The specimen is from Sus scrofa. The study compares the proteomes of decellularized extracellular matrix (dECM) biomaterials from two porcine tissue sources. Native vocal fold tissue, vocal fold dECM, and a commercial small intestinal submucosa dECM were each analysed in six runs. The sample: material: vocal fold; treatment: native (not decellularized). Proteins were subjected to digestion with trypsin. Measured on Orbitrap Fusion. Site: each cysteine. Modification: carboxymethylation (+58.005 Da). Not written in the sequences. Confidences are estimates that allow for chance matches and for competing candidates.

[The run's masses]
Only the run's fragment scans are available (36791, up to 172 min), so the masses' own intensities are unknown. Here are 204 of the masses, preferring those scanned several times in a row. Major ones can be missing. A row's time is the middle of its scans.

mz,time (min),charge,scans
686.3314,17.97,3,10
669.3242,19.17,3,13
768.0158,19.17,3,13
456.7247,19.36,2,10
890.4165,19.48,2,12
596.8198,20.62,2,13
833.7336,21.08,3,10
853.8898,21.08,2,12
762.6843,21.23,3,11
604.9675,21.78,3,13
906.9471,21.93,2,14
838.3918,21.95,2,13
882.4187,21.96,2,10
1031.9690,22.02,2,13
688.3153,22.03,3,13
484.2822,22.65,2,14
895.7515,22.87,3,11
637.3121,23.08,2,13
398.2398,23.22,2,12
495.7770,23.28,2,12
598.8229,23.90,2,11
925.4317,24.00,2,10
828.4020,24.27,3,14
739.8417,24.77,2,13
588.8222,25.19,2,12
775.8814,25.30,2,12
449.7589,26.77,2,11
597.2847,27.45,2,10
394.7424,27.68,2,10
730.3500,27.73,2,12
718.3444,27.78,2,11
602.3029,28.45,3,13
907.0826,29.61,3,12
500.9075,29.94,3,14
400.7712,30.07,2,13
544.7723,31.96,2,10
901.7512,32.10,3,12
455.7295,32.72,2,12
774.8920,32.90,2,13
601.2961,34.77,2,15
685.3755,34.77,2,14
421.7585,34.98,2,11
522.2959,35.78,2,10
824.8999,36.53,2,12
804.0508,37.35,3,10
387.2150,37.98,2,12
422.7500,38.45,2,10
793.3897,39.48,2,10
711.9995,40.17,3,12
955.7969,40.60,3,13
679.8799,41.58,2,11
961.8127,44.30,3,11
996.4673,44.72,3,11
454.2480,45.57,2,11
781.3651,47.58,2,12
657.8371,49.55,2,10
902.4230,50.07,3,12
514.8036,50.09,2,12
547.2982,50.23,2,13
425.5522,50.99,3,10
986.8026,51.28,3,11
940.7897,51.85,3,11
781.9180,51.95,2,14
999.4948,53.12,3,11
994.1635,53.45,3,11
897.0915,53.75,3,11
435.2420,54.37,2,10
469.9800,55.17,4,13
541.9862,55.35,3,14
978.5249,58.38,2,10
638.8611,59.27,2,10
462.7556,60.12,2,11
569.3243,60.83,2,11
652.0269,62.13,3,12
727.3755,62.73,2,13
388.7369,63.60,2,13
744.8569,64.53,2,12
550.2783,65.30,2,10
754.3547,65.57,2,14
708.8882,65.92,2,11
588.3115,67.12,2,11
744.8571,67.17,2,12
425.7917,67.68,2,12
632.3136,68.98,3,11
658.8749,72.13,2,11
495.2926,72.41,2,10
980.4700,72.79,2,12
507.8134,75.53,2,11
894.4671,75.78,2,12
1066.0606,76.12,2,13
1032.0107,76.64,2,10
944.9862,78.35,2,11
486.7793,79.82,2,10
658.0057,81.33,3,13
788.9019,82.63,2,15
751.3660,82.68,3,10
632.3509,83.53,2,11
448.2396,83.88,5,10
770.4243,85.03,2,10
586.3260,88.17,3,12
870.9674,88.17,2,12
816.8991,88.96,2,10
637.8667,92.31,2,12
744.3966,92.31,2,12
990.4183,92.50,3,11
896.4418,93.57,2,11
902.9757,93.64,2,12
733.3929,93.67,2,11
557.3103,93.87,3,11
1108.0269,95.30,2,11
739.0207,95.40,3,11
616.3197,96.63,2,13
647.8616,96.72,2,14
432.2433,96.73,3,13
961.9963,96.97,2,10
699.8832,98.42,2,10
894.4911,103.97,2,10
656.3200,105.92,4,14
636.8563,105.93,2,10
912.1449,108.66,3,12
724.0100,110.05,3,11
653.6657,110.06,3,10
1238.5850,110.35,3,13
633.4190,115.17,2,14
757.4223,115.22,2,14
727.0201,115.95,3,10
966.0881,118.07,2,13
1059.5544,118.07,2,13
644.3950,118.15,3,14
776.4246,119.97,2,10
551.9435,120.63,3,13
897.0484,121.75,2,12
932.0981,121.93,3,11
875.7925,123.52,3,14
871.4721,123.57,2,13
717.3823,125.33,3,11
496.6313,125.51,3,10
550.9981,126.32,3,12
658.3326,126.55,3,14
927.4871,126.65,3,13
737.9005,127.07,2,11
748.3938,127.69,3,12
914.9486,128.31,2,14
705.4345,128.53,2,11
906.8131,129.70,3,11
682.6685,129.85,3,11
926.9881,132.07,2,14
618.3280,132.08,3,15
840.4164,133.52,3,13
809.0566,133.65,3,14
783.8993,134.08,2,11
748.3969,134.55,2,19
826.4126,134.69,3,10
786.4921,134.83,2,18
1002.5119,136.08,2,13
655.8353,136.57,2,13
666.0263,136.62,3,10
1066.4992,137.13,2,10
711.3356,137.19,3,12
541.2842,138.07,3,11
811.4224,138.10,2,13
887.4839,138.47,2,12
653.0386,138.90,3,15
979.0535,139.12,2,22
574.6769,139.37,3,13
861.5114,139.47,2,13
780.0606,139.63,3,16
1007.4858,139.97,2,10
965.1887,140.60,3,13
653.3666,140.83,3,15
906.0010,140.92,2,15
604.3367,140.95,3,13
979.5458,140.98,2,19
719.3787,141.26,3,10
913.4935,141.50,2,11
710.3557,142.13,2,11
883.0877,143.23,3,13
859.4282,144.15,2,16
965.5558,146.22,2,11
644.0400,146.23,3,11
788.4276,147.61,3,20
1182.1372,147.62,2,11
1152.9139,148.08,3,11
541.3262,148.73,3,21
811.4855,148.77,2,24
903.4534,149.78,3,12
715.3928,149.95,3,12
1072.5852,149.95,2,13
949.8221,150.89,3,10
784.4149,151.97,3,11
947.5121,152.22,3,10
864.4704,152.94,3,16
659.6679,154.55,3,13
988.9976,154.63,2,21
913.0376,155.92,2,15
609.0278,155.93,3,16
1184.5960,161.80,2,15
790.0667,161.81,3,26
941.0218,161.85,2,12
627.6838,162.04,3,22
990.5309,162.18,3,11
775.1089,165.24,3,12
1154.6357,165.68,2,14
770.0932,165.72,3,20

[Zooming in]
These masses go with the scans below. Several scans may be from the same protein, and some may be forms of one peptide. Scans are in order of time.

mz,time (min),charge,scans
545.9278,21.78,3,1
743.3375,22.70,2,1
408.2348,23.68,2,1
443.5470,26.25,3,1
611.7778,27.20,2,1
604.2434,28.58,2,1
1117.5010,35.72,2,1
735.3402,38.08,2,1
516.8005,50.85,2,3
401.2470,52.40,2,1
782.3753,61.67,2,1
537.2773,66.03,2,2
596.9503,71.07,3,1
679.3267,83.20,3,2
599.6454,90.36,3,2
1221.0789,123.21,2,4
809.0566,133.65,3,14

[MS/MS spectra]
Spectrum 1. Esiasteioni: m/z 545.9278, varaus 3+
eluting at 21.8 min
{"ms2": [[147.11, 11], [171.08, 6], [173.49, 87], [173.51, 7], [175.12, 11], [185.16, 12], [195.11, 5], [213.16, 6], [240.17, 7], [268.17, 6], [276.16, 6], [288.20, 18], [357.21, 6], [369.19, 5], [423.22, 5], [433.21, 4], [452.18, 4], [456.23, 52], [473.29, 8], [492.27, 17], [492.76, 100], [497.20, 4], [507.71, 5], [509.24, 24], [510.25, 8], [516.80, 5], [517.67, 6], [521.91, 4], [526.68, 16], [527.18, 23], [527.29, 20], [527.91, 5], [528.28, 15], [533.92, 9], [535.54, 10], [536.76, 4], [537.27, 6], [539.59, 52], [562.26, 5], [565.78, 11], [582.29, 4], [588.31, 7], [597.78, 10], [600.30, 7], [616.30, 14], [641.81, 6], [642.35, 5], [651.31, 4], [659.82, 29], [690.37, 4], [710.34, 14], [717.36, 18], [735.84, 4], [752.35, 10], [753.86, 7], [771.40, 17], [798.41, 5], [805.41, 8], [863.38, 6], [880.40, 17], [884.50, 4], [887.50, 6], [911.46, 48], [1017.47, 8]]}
Assignment: QSTSTLHQEEAFEK with an M+1 precursor, very strong, 99%
From: Myomesin-1 (MYOM1, A0A5G2RCH7)
Labelled peaks: y1 147.11, y2 276.16, b7-H2O++ 369.19, y3 423.22, b8-H2O++ 433.21, y8++ 509.24, parent-H2O+++ 539.59, b10-H2O++ 562.26, y9++ 565.78, b11-H2O++ 597.78, b6-H2O 600.30, y10++ 616.30, y11-NH3++ 651.31, y11++ 659.82, y12++ 710.34, b13-H2O++ 735.84, y6 752.35, y13++ 753.86, y7-NH3 863.38, y7 880.40, y8 1017.47

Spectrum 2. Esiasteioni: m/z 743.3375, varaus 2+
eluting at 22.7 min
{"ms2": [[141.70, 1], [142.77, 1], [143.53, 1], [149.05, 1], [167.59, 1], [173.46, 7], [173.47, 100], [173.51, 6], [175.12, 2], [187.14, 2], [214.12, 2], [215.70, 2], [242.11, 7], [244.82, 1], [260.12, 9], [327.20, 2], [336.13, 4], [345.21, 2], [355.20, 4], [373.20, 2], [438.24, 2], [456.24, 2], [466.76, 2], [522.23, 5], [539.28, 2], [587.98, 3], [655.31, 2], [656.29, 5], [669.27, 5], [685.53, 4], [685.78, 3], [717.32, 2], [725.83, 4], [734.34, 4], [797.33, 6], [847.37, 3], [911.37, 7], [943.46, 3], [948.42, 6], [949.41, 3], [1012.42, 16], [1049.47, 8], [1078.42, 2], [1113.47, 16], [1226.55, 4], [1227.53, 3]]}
Assignment: TGTLTTNQM[+15.9949]SVCR, very strong, 99%
From: Sarcoplasmic/endoplasmic reticulum calcium ATPase 2 (ATP2A2, P11607) (or a close relative)
Labelled peaks: y1 175.12, b3-H2O 242.11, b3 260.12, y2 336.13, a4 345.21, b4-H2O 355.20, b4 373.20, b5-H2O 456.24, y4 522.23, y11-H2O++ 655.31, y5 669.27, parent-H2O++ 734.34, y6 797.33, y7-CH4SO 847.37, y7 911.37, y8-CH4SO 948.42, y8 1012.42, y9-CH4SO 1049.47, y9 1113.47, y10 1226.55

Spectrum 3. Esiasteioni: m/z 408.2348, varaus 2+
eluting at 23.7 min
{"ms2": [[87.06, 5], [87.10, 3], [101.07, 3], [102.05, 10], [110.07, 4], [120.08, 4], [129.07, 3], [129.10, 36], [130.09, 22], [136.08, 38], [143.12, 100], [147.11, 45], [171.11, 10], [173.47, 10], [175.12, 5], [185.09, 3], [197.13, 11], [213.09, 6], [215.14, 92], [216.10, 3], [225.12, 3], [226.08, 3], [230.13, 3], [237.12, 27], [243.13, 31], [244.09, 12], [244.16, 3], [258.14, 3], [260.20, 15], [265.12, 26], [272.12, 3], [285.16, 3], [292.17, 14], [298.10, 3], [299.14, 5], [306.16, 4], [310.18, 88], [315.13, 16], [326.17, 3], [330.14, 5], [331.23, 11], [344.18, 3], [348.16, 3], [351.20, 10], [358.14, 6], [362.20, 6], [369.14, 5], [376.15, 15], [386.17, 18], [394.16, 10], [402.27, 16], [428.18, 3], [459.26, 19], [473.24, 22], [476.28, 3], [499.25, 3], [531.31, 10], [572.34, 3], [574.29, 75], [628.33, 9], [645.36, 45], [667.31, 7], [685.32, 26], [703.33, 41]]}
Assignment: GLNEAALK, very strong, 99%
From: Myomesin-1 (MYOM1, A0A5G2RCH7)
Labelled peaks: immonium N 87.06, immonium E 102.05, y1-H2O 129.10, y1-NH3 130.09, a2 143.12, y1 147.11, b2 171.11, y2 260.20, int EAA 272.12, b3 285.16, int NEA 315.13, y3 331.23, int NEAA 386.17, y4 402.27, y5 531.31, y6-NH3 628.33, y6 645.36

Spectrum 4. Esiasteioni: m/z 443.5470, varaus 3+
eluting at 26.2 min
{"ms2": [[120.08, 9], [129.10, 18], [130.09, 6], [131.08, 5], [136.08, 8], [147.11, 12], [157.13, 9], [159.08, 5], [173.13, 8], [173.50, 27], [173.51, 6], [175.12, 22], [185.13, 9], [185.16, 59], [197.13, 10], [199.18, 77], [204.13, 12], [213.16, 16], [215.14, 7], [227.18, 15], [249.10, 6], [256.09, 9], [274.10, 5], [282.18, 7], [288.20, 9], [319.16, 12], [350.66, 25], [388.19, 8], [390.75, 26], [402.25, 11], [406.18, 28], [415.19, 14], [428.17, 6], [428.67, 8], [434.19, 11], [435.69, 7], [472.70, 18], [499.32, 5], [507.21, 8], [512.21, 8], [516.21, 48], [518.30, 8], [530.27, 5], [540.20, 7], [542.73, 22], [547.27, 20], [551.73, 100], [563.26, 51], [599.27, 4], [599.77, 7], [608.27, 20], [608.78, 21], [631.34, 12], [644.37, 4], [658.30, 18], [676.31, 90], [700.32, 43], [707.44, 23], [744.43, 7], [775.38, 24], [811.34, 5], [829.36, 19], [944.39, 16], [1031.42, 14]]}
Assignment: LLASDEHCNLR, very strong, 99%
From: Myomesin-1 (MYOM1, A0A5G2RCH7)
Labelled peaks: int AS-CO 131.08, int LA-CO 157.13, int AS 159.08, y1 175.12, int LA 185.13, a2 199.18, b2 227.18, int ASD-H2O 256.09, int ASD 274.10, y2 288.20, y5++ 350.66, y3 402.25, y6-H2O++ 406.18, y6++ 415.19, y7++ 472.70, y8-H2O++ 507.21, b9-H2O++ 512.21, y8++ 516.21, y9-H2O++ 542.73, y9++ 551.73, y4 563.26, y10-H2O++ 599.27, y10++ 608.27, y10++ M+1 608.78, y5 700.32, y6-H2O 811.34, y6 829.36, y7 944.39, y8 1031.42

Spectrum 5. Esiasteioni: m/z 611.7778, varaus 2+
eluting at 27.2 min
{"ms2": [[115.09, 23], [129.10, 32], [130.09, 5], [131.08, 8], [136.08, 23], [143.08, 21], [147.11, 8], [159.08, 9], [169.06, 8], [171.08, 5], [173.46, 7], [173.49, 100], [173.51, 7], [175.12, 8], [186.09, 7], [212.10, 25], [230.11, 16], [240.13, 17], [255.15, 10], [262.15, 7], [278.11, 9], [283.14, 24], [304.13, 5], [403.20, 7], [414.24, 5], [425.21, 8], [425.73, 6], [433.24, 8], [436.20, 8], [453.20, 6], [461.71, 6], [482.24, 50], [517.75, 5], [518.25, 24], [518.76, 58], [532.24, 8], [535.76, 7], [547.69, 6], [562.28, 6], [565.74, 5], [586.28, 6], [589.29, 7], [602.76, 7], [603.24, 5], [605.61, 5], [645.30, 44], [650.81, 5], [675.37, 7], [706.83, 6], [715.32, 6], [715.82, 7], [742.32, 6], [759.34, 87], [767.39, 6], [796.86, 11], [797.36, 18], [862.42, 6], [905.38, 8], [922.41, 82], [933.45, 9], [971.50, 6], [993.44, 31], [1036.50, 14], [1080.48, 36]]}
Assignment: AASAYNYGYSR, very strong, 99%
From: Myomesin-1 (MYOM1, A0A5G2RCH7)
Labelled peaks: a2 115.09, int AS-CO 131.08, immonium Y 136.08, b2 143.08, int AS 159.08, y1 175.12, b3-H2O 212.10, b3 230.11, y2 262.15, int YN 278.11, b4-H2O 283.14, y3 425.21, y7-NH3++ 453.20, y7++ 461.71, y4 482.24, y5 645.30, y6-NH3 742.32, y6 759.34, y7-NH3 905.38, y7 922.41, y8 993.44, y9 1080.48

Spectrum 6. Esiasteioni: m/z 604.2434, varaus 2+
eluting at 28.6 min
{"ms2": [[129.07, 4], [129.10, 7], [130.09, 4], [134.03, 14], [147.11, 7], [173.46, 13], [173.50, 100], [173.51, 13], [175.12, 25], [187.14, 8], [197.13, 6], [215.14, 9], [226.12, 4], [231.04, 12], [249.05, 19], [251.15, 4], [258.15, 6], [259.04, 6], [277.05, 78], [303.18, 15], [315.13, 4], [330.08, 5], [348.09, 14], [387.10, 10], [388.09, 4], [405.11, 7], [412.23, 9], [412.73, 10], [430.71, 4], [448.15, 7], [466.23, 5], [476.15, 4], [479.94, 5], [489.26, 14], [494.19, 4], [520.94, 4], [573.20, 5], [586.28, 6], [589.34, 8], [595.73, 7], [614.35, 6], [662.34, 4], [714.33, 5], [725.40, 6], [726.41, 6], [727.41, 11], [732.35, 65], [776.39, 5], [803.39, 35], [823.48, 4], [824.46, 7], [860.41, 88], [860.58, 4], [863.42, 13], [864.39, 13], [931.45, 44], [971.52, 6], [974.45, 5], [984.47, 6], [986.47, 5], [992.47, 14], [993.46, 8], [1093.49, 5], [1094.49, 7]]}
Assignment: CDAGAENWQR, very strong, 99%
From: Myomesin-1 (MYOM1, A0A5G2RCH7)
Labelled peaks: int AG 129.07, a1 134.03, y1 175.12, a2 249.05, b2-H2O 259.04, b2 277.05, y2 303.18, int AEN 315.13, b3-H2O 330.08, b3 348.09, b4-H2O 387.10, b4 405.11, y7++ 430.71, a5 448.15, y8++ 466.23, b5 476.15, y3 489.26, y4-NH3 586.28, parent-NH3++ 595.73, y5-H2O 714.33, y5 732.35, y6 803.39, y7 860.41, y8 931.45

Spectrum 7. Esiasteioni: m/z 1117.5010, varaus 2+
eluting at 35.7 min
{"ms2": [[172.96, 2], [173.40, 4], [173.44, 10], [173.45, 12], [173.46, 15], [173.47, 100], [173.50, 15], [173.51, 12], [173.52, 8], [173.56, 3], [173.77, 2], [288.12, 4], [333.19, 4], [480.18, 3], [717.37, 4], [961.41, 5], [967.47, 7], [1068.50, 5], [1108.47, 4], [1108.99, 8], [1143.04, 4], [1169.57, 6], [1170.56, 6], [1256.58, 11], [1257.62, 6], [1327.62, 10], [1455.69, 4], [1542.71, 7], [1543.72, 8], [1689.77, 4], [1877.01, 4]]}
Assignment: QESEAFSQASTTSYQQQASR, very strong, 99%
From: Myomesin-1 (MYOM1, A0A5G2RCH7)
Labelled peaks: int SEA 288.12, y3 333.19, y6 717.37, b9-NH3 961.41, y8 967.47, y9 1068.50, parent-H2O++ 1108.47, parent-NH3++ 1108.99, y10 1169.57, y11 1256.58, y12 1327.62, y13 1455.69, y14 1542.71, y14 M+1 1543.72, y15 1689.77

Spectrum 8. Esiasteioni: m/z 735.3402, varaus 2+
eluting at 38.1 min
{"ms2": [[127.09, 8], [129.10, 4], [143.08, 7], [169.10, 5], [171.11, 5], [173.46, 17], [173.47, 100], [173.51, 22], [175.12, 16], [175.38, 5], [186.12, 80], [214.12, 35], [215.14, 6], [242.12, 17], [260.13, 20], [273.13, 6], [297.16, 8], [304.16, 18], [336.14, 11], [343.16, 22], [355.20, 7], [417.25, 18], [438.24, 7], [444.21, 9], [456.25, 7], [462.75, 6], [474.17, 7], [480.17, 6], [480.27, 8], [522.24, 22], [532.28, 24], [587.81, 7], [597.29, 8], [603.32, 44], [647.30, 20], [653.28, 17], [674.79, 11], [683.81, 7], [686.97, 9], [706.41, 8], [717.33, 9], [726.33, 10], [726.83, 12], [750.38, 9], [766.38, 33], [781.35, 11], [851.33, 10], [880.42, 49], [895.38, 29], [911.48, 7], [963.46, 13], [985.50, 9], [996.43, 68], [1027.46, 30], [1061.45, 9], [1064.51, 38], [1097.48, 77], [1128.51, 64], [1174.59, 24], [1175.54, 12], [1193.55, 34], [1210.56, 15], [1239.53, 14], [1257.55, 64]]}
Relative to scan 2, the neutral mass is about 15.99 Da lighter. The peaks in common include that scan's b3, y1, y2 and y4. Moved by the same mass: that scan's y5 to 653.28, y6 to 781.35, y7 to 895.38, y8 to 996.43, y9 to 1097.48.
Assignment: TGTLTTNQMSVCR, very strong, 99%
From: Sarcoplasmic/endoplasmic reticulum calcium ATPase 2 (ATP2A2, P11607) (or a close relative)
Labelled peaks: y1 175.12, b3-H2O 242.12, b3 260.13, y2 336.14, b4-H2O 355.20, b5-H2O 456.25, y4 522.24, y11-H2O++ 647.30, y5 653.28, parent-NH3++ 726.83, y6 781.35, y7 895.38, y8 996.43, y9 1097.48, y10-NH3 1193.55, y10 1210.56
Probably co-isolated: NVETM[+15.9949]NYADIER/2 at m/z 735.83, with b2 214.12, y2 304.16, b3 343.16, y3 417.25, b4 444.21, y4 532.28, y5 603.32, y6 766.38, y7 880.42, y8 1027.46, y9 1128.51, y10 1257.55

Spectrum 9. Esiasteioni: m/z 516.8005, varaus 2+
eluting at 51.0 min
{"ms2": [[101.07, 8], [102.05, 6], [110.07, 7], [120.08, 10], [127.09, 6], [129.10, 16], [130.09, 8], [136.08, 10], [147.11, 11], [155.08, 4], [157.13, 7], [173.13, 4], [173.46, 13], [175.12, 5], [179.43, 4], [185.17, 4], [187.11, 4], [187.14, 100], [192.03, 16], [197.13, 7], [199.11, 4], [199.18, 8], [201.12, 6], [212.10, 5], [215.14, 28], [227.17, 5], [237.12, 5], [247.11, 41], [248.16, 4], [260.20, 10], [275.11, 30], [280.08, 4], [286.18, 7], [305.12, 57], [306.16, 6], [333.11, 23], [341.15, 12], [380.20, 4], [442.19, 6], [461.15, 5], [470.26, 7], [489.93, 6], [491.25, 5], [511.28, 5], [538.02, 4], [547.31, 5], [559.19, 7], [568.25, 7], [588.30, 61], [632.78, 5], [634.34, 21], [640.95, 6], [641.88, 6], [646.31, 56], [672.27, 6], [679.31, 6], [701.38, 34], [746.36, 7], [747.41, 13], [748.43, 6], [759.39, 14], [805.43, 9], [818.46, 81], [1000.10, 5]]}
Assignment: TIALSATDLK, very strong, 99%
From: Myomesin-1 (MYOM1, A0A5G2RCH7)
Labelled peaks: y1-H2O 129.10, y1-NH3 130.09, y1 147.11, a2 187.14, b2-H2O 197.13, b2 215.14, y2 260.20, b3 286.18, y5 547.31, y6 634.34, y7 747.41, y8 818.46

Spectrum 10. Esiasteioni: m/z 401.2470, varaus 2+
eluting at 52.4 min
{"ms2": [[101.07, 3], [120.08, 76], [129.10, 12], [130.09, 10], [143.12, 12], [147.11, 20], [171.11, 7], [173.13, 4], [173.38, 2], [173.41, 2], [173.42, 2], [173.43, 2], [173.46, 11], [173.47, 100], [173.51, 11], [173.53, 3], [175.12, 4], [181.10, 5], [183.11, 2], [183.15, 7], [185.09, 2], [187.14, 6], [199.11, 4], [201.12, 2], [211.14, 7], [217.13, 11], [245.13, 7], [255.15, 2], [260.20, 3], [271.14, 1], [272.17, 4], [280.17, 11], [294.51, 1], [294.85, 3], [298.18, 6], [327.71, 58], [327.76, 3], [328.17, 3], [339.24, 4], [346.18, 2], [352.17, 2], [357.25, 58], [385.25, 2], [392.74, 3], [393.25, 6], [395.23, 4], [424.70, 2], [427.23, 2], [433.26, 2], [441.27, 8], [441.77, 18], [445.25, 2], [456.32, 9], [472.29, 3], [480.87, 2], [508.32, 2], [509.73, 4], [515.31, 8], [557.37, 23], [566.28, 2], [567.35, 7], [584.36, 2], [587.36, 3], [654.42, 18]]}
Assignment: FPTVPIK, very strong, 99%
From: Myomesin-1 (MYOM1, A0A5G2RCH7)
Labelled peaks: immonium F 120.08, y1-H2O 129.10, y1-NH3 130.09, y1 147.11, int PT-CO 171.11, int TV-CO 173.13, int PT-H2O 181.10, int TV-H2O 183.11, int PI-CO 183.15, int PT 199.11, int TV 201.12, int PI 211.14, a2 217.13, b2 245.13, y2 260.20, int PTV-H2O 280.17, int PTV 298.18, y6++ 327.71, b3-H2O 328.17, y3-H2O 339.24, b3 346.18, y3 357.25, int PTVP 395.23, b4-H2O 427.23, b4 445.25, y4 456.32, int PTVPI 508.32, y5 557.37, y6 654.42

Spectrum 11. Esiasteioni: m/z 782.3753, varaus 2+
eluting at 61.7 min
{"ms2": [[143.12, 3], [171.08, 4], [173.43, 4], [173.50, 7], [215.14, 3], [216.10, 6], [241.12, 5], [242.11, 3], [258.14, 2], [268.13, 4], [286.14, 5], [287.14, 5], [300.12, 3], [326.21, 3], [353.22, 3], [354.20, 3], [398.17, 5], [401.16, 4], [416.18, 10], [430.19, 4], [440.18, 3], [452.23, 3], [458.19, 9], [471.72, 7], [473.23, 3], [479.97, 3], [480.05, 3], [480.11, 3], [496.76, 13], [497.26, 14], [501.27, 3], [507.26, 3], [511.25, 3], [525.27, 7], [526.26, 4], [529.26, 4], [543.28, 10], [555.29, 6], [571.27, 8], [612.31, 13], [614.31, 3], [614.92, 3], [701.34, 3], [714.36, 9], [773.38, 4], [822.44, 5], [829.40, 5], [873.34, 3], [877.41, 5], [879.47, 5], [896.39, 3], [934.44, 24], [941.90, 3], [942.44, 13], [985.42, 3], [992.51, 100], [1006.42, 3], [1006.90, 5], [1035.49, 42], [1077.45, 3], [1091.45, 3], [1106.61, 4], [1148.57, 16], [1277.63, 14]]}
Assignment: TGGAEITGYYVNYR, very strong, 99%
From: Myomesin-1 (MYOM1, A0A5G2RCH7)
Labelled peaks: b3 216.10, b4 287.14, b5-H2O 398.17, b5 416.18, y3 452.23, a6 501.27, b6-H2O 511.25, b6 529.26, y5 714.36, y6 877.41, y7 934.44, y8 1035.49, y9 1148.57, y10 1277.63

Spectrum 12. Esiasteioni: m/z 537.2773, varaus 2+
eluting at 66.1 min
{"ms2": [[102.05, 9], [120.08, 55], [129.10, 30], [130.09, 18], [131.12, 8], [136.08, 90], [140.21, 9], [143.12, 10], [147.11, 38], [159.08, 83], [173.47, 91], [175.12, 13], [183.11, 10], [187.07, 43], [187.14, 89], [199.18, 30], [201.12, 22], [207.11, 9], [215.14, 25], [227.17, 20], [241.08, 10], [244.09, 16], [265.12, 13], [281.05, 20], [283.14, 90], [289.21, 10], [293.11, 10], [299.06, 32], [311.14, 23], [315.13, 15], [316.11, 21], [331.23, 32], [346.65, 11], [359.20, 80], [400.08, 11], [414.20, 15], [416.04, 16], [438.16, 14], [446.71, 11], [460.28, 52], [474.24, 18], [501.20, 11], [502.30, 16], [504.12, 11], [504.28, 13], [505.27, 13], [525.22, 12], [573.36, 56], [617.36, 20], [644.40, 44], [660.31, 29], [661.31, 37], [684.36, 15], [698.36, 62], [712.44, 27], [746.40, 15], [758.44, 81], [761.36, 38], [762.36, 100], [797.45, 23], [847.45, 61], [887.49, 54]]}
Assignment: N[+0.9840]AENAIEALK, very strong, 98%
From: Sarcoplasmic/endoplasmic reticulum calcium ATPase 2 (ATP2A2, P11607) (or a close relative)
Labelled peaks: immonium E 102.05, y1-H2O 129.10, y1-NH3 130.09, y1 147.11, a2 159.08, b2 187.07, int AEN 315.13, b3 316.11, y3 331.23, y4 460.28, b5 501.20, y5 573.36, y6 644.40, y7 758.44, y8 887.49

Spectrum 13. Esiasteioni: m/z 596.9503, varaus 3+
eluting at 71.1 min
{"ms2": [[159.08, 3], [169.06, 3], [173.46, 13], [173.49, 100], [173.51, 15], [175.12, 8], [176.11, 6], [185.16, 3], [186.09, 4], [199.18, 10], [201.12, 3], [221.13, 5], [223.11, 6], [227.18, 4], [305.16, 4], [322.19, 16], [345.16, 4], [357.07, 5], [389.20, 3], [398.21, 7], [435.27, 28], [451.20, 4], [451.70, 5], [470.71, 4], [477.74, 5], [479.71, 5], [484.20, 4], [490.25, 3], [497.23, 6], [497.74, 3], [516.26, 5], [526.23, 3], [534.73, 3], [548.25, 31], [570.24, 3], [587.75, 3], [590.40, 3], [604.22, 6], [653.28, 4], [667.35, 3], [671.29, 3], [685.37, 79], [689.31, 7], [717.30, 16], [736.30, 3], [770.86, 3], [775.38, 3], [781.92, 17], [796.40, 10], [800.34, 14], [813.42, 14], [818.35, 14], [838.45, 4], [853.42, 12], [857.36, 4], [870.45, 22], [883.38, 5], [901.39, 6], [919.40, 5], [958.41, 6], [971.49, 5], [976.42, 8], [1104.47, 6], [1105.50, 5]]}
Assignment: FTCHGLTTGQSYIFR, very strong, 99%
From: Myomesin-1 (MYOM1, A0A5G2RCH7)
Labelled peaks: int TG 159.08, y1 175.12, int GQ 186.09, a2 221.13, y2-NH3 305.16, y2 322.19, y6-H2O++ 398.21, y3 435.27, b8-H2O++ 451.20, y8-NH3++ 477.74, b9-H2O++ 479.71, b5 604.22, y5-H2O 667.35, y5 685.37, a6 689.31, b6 717.30, y13++ 770.86, y6-NH3 796.40, b7-H2O 800.34, y6 813.42, b7 818.35, y7-NH3 853.42, y7 870.45, b8-H2O 901.39, b8 919.40, b9-H2O 958.41, y8 971.49, b9 976.42, b10 1104.47

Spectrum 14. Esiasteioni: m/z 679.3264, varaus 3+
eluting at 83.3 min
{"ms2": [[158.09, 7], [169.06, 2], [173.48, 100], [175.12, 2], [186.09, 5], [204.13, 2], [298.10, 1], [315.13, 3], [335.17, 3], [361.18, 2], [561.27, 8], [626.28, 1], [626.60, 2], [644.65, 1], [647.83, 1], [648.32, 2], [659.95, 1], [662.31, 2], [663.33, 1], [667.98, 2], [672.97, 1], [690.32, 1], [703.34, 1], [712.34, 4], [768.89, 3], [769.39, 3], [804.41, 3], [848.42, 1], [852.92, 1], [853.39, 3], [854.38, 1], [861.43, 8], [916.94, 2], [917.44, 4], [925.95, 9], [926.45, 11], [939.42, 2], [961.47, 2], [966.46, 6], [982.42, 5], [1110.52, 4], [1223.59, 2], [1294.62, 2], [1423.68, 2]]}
Assignment: NAENAIEALKEYEPEMGK, very strong, 99%
From: Sarcoplasmic/endoplasmic reticulum calcium ATPase 2 (ATP2A2, P11607) (or a close relative)
Labelled peaks: a2 158.09, b2-NH3 169.06, b2 186.09, y2 204.13, b3-NH3 298.10, b3 315.13, y3 335.17, y5 561.27, y6 690.32, y12-H2O++ 703.34, y12++ 712.34, y13++ 768.89, y13++ M+1 769.39, y14++ 804.41, y15-NH3++ 852.92, y15++ 861.43, y16++ 925.95, y16++ M+1 926.45, y17++ 961.47, y8 982.42, y9 1110.52, y10 1223.59, y11 1294.62, y12 1423.68

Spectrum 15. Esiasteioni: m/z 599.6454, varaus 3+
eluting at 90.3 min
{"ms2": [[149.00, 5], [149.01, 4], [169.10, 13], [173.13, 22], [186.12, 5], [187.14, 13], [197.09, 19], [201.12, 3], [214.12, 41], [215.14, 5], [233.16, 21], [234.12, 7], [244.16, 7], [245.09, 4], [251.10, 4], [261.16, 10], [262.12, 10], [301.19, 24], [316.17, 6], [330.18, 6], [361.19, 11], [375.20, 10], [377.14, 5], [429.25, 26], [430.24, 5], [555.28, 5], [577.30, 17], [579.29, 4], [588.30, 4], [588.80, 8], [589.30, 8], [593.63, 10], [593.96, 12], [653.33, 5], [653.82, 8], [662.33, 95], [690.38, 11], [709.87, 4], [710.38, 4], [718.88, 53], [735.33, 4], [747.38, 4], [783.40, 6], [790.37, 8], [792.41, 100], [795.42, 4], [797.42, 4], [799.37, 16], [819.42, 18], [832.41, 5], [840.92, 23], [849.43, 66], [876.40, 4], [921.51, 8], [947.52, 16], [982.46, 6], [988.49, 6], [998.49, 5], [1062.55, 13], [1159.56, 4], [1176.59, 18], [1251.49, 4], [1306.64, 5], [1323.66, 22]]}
Assignment: VNFIFNDKEIFEGPK, very strong, 99%
From: Myomesin-1 (MYOM1, A0A5G2RCH7)
Labelled peaks: a2 186.12, b2-NH3 197.09, b2 214.12, int FI-CO 233.16, int NF-CO 234.12, y2 244.16, int FI 261.16, int NF 262.12, y3 301.19, b3 361.19, int NFI 375.20, int FND 377.14, y5 577.30, y10++ 588.80, y10++ M+1 589.30, parent-NH3+++ 593.96, y11-H2O++ 653.33, y11-NH3++ 653.82, y11++ 662.33, y6 690.38, y12-H2O++ 709.87, y12++ 718.88, y13-H2O++ 783.40, y13++ 792.41, y7 819.42, b7-H2O 832.41, y14-NH3++ 840.92, y14++ 849.43, y8 947.52, y9 1062.55, y10-NH3 1159.56, y10 1176.59, y11-NH3 1306.64, y11 1323.66

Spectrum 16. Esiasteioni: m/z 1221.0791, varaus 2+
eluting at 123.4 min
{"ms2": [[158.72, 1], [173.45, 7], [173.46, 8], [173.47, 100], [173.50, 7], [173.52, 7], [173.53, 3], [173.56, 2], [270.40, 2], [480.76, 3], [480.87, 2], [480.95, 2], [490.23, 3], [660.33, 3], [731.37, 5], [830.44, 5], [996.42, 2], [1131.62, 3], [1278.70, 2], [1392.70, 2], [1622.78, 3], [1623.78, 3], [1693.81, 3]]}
Assignment: TASEM[+15.9949]VLADDNFSTIVAAVEEGR, strong, 90%
From: Sarcoplasmic/endoplasmic reticulum calcium ATPase 2 (ATP2A2, P11607)
Labelled peaks: y4 490.23, y6 660.33, y7 731.37, y8 830.44, y11 1131.62, y13 1392.70, y15 1622.78, y15 M+1 1623.78, y16 1693.81

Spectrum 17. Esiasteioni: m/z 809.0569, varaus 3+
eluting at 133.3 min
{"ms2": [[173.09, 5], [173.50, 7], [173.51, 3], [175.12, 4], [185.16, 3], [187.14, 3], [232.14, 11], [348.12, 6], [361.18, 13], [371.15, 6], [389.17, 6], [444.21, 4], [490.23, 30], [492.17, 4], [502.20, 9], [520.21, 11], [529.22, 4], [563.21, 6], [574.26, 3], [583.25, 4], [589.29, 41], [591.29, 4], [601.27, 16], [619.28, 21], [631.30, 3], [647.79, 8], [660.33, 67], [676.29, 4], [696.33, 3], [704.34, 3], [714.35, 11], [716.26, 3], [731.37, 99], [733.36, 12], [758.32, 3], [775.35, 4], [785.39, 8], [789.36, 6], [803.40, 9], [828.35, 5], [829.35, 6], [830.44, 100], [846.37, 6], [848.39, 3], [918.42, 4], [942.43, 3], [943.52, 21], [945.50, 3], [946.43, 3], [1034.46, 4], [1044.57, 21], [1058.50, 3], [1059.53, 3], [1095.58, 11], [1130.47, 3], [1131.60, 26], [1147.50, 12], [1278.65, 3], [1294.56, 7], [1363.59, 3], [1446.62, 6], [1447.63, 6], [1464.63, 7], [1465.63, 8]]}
Compared with scan 16, the neutral mass is about 15.99 Da lighter. Recurring here: scan 16's y4, y6, y7, y8 and y11.
Assignment: TASEMVLADDNFSTIVAAVEEGR, very strong, 99%
From: Sarcoplasmic/endoplasmic reticulum calcium ATPase 2 (ATP2A2, P11607)
Labelled peaks: b2 173.09, y1 175.12, y2 232.14, int SEM 348.12, y3 361.18, b4-H2O 371.15, b4 389.17, y4 490.23, int DDNF 492.17, b5-H2O 502.20, b5 520.21, y5 589.29, b6-H2O 601.27, b6 619.28, y6 660.33, b7-H2O 714.35, y7 731.37, b8-H2O 785.39, b8 803.40, y8 830.44, b9 918.42, y9 943.52, y10 1044.57, b11-NH3 1130.47, y11 1131.60, b11 1147.50, b12 1294.56, b13-H2O 1363.59, b14-H2O 1464.63, b14-H2O M+1 1465.63

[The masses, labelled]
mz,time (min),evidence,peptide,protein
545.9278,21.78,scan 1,QSTSTLHQEEAFEK with an M+1 precursor,MYOM1
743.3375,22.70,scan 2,TGTLTTNQM[+15.9949]SVCR,ATP2A2 (or a close relative)
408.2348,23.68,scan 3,GLNEAALK,MYOM1
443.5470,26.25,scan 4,LLASDEHCNLR,MYOM1
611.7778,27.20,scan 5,AASAYNYGYSR,MYOM1
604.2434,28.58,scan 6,CDAGAENWQR,MYOM1
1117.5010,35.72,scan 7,QESEAFSQASTTSYQQQASR,MYOM1
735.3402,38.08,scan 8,TGTLTTNQMSVCR,ATP2A2 (or a close relative)
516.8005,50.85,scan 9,TIALSATDLK,MYOM1
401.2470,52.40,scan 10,FPTVPIK,MYOM1
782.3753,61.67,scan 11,TGGAEITGYYVNYR,MYOM1
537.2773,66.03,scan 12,N[+0.9840]AENAIEALK,ATP2A2 (or a close relative)
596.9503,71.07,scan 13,FTCHGLTTGQSYIFR,MYOM1
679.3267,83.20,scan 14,NAENAIEALKEYEPEMGK,ATP2A2 (or a close relative)
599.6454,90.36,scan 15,VNFIFNDKEIFEGPK,MYOM1
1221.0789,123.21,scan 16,TASEM[+15.9949]VLADDNFSTIVAAVEEGR,ATP2A2
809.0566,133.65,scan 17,TASEMVLADDNFSTIVAAVEEGR,ATP2A2

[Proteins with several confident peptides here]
- Scans 1, 3, 4, 5, 6, 7, 9, 10, 11, 13 and 15: 11 peptides of Myomesin-1 (MYOM1, A0A5G2RCH7). These scans cover residues 57-76, 90-100, 193-206, 643-652, 763-777, 831-844, 960-967, 1112-1118, 1146-1160, 1329-1338 and 1483-1493 of its 1559 residues.
- Scans 2, 8, 12, 14, 16 and 17: 4 peptides of Sarcoplasmic/endoplasmic reticulum calcium ATPase 2 (ATP2A2, P11607). These scans cover residues 111-128, 353-365 and 728-750 of its 1042 residues. 3 of the peptides could also come from a close relative.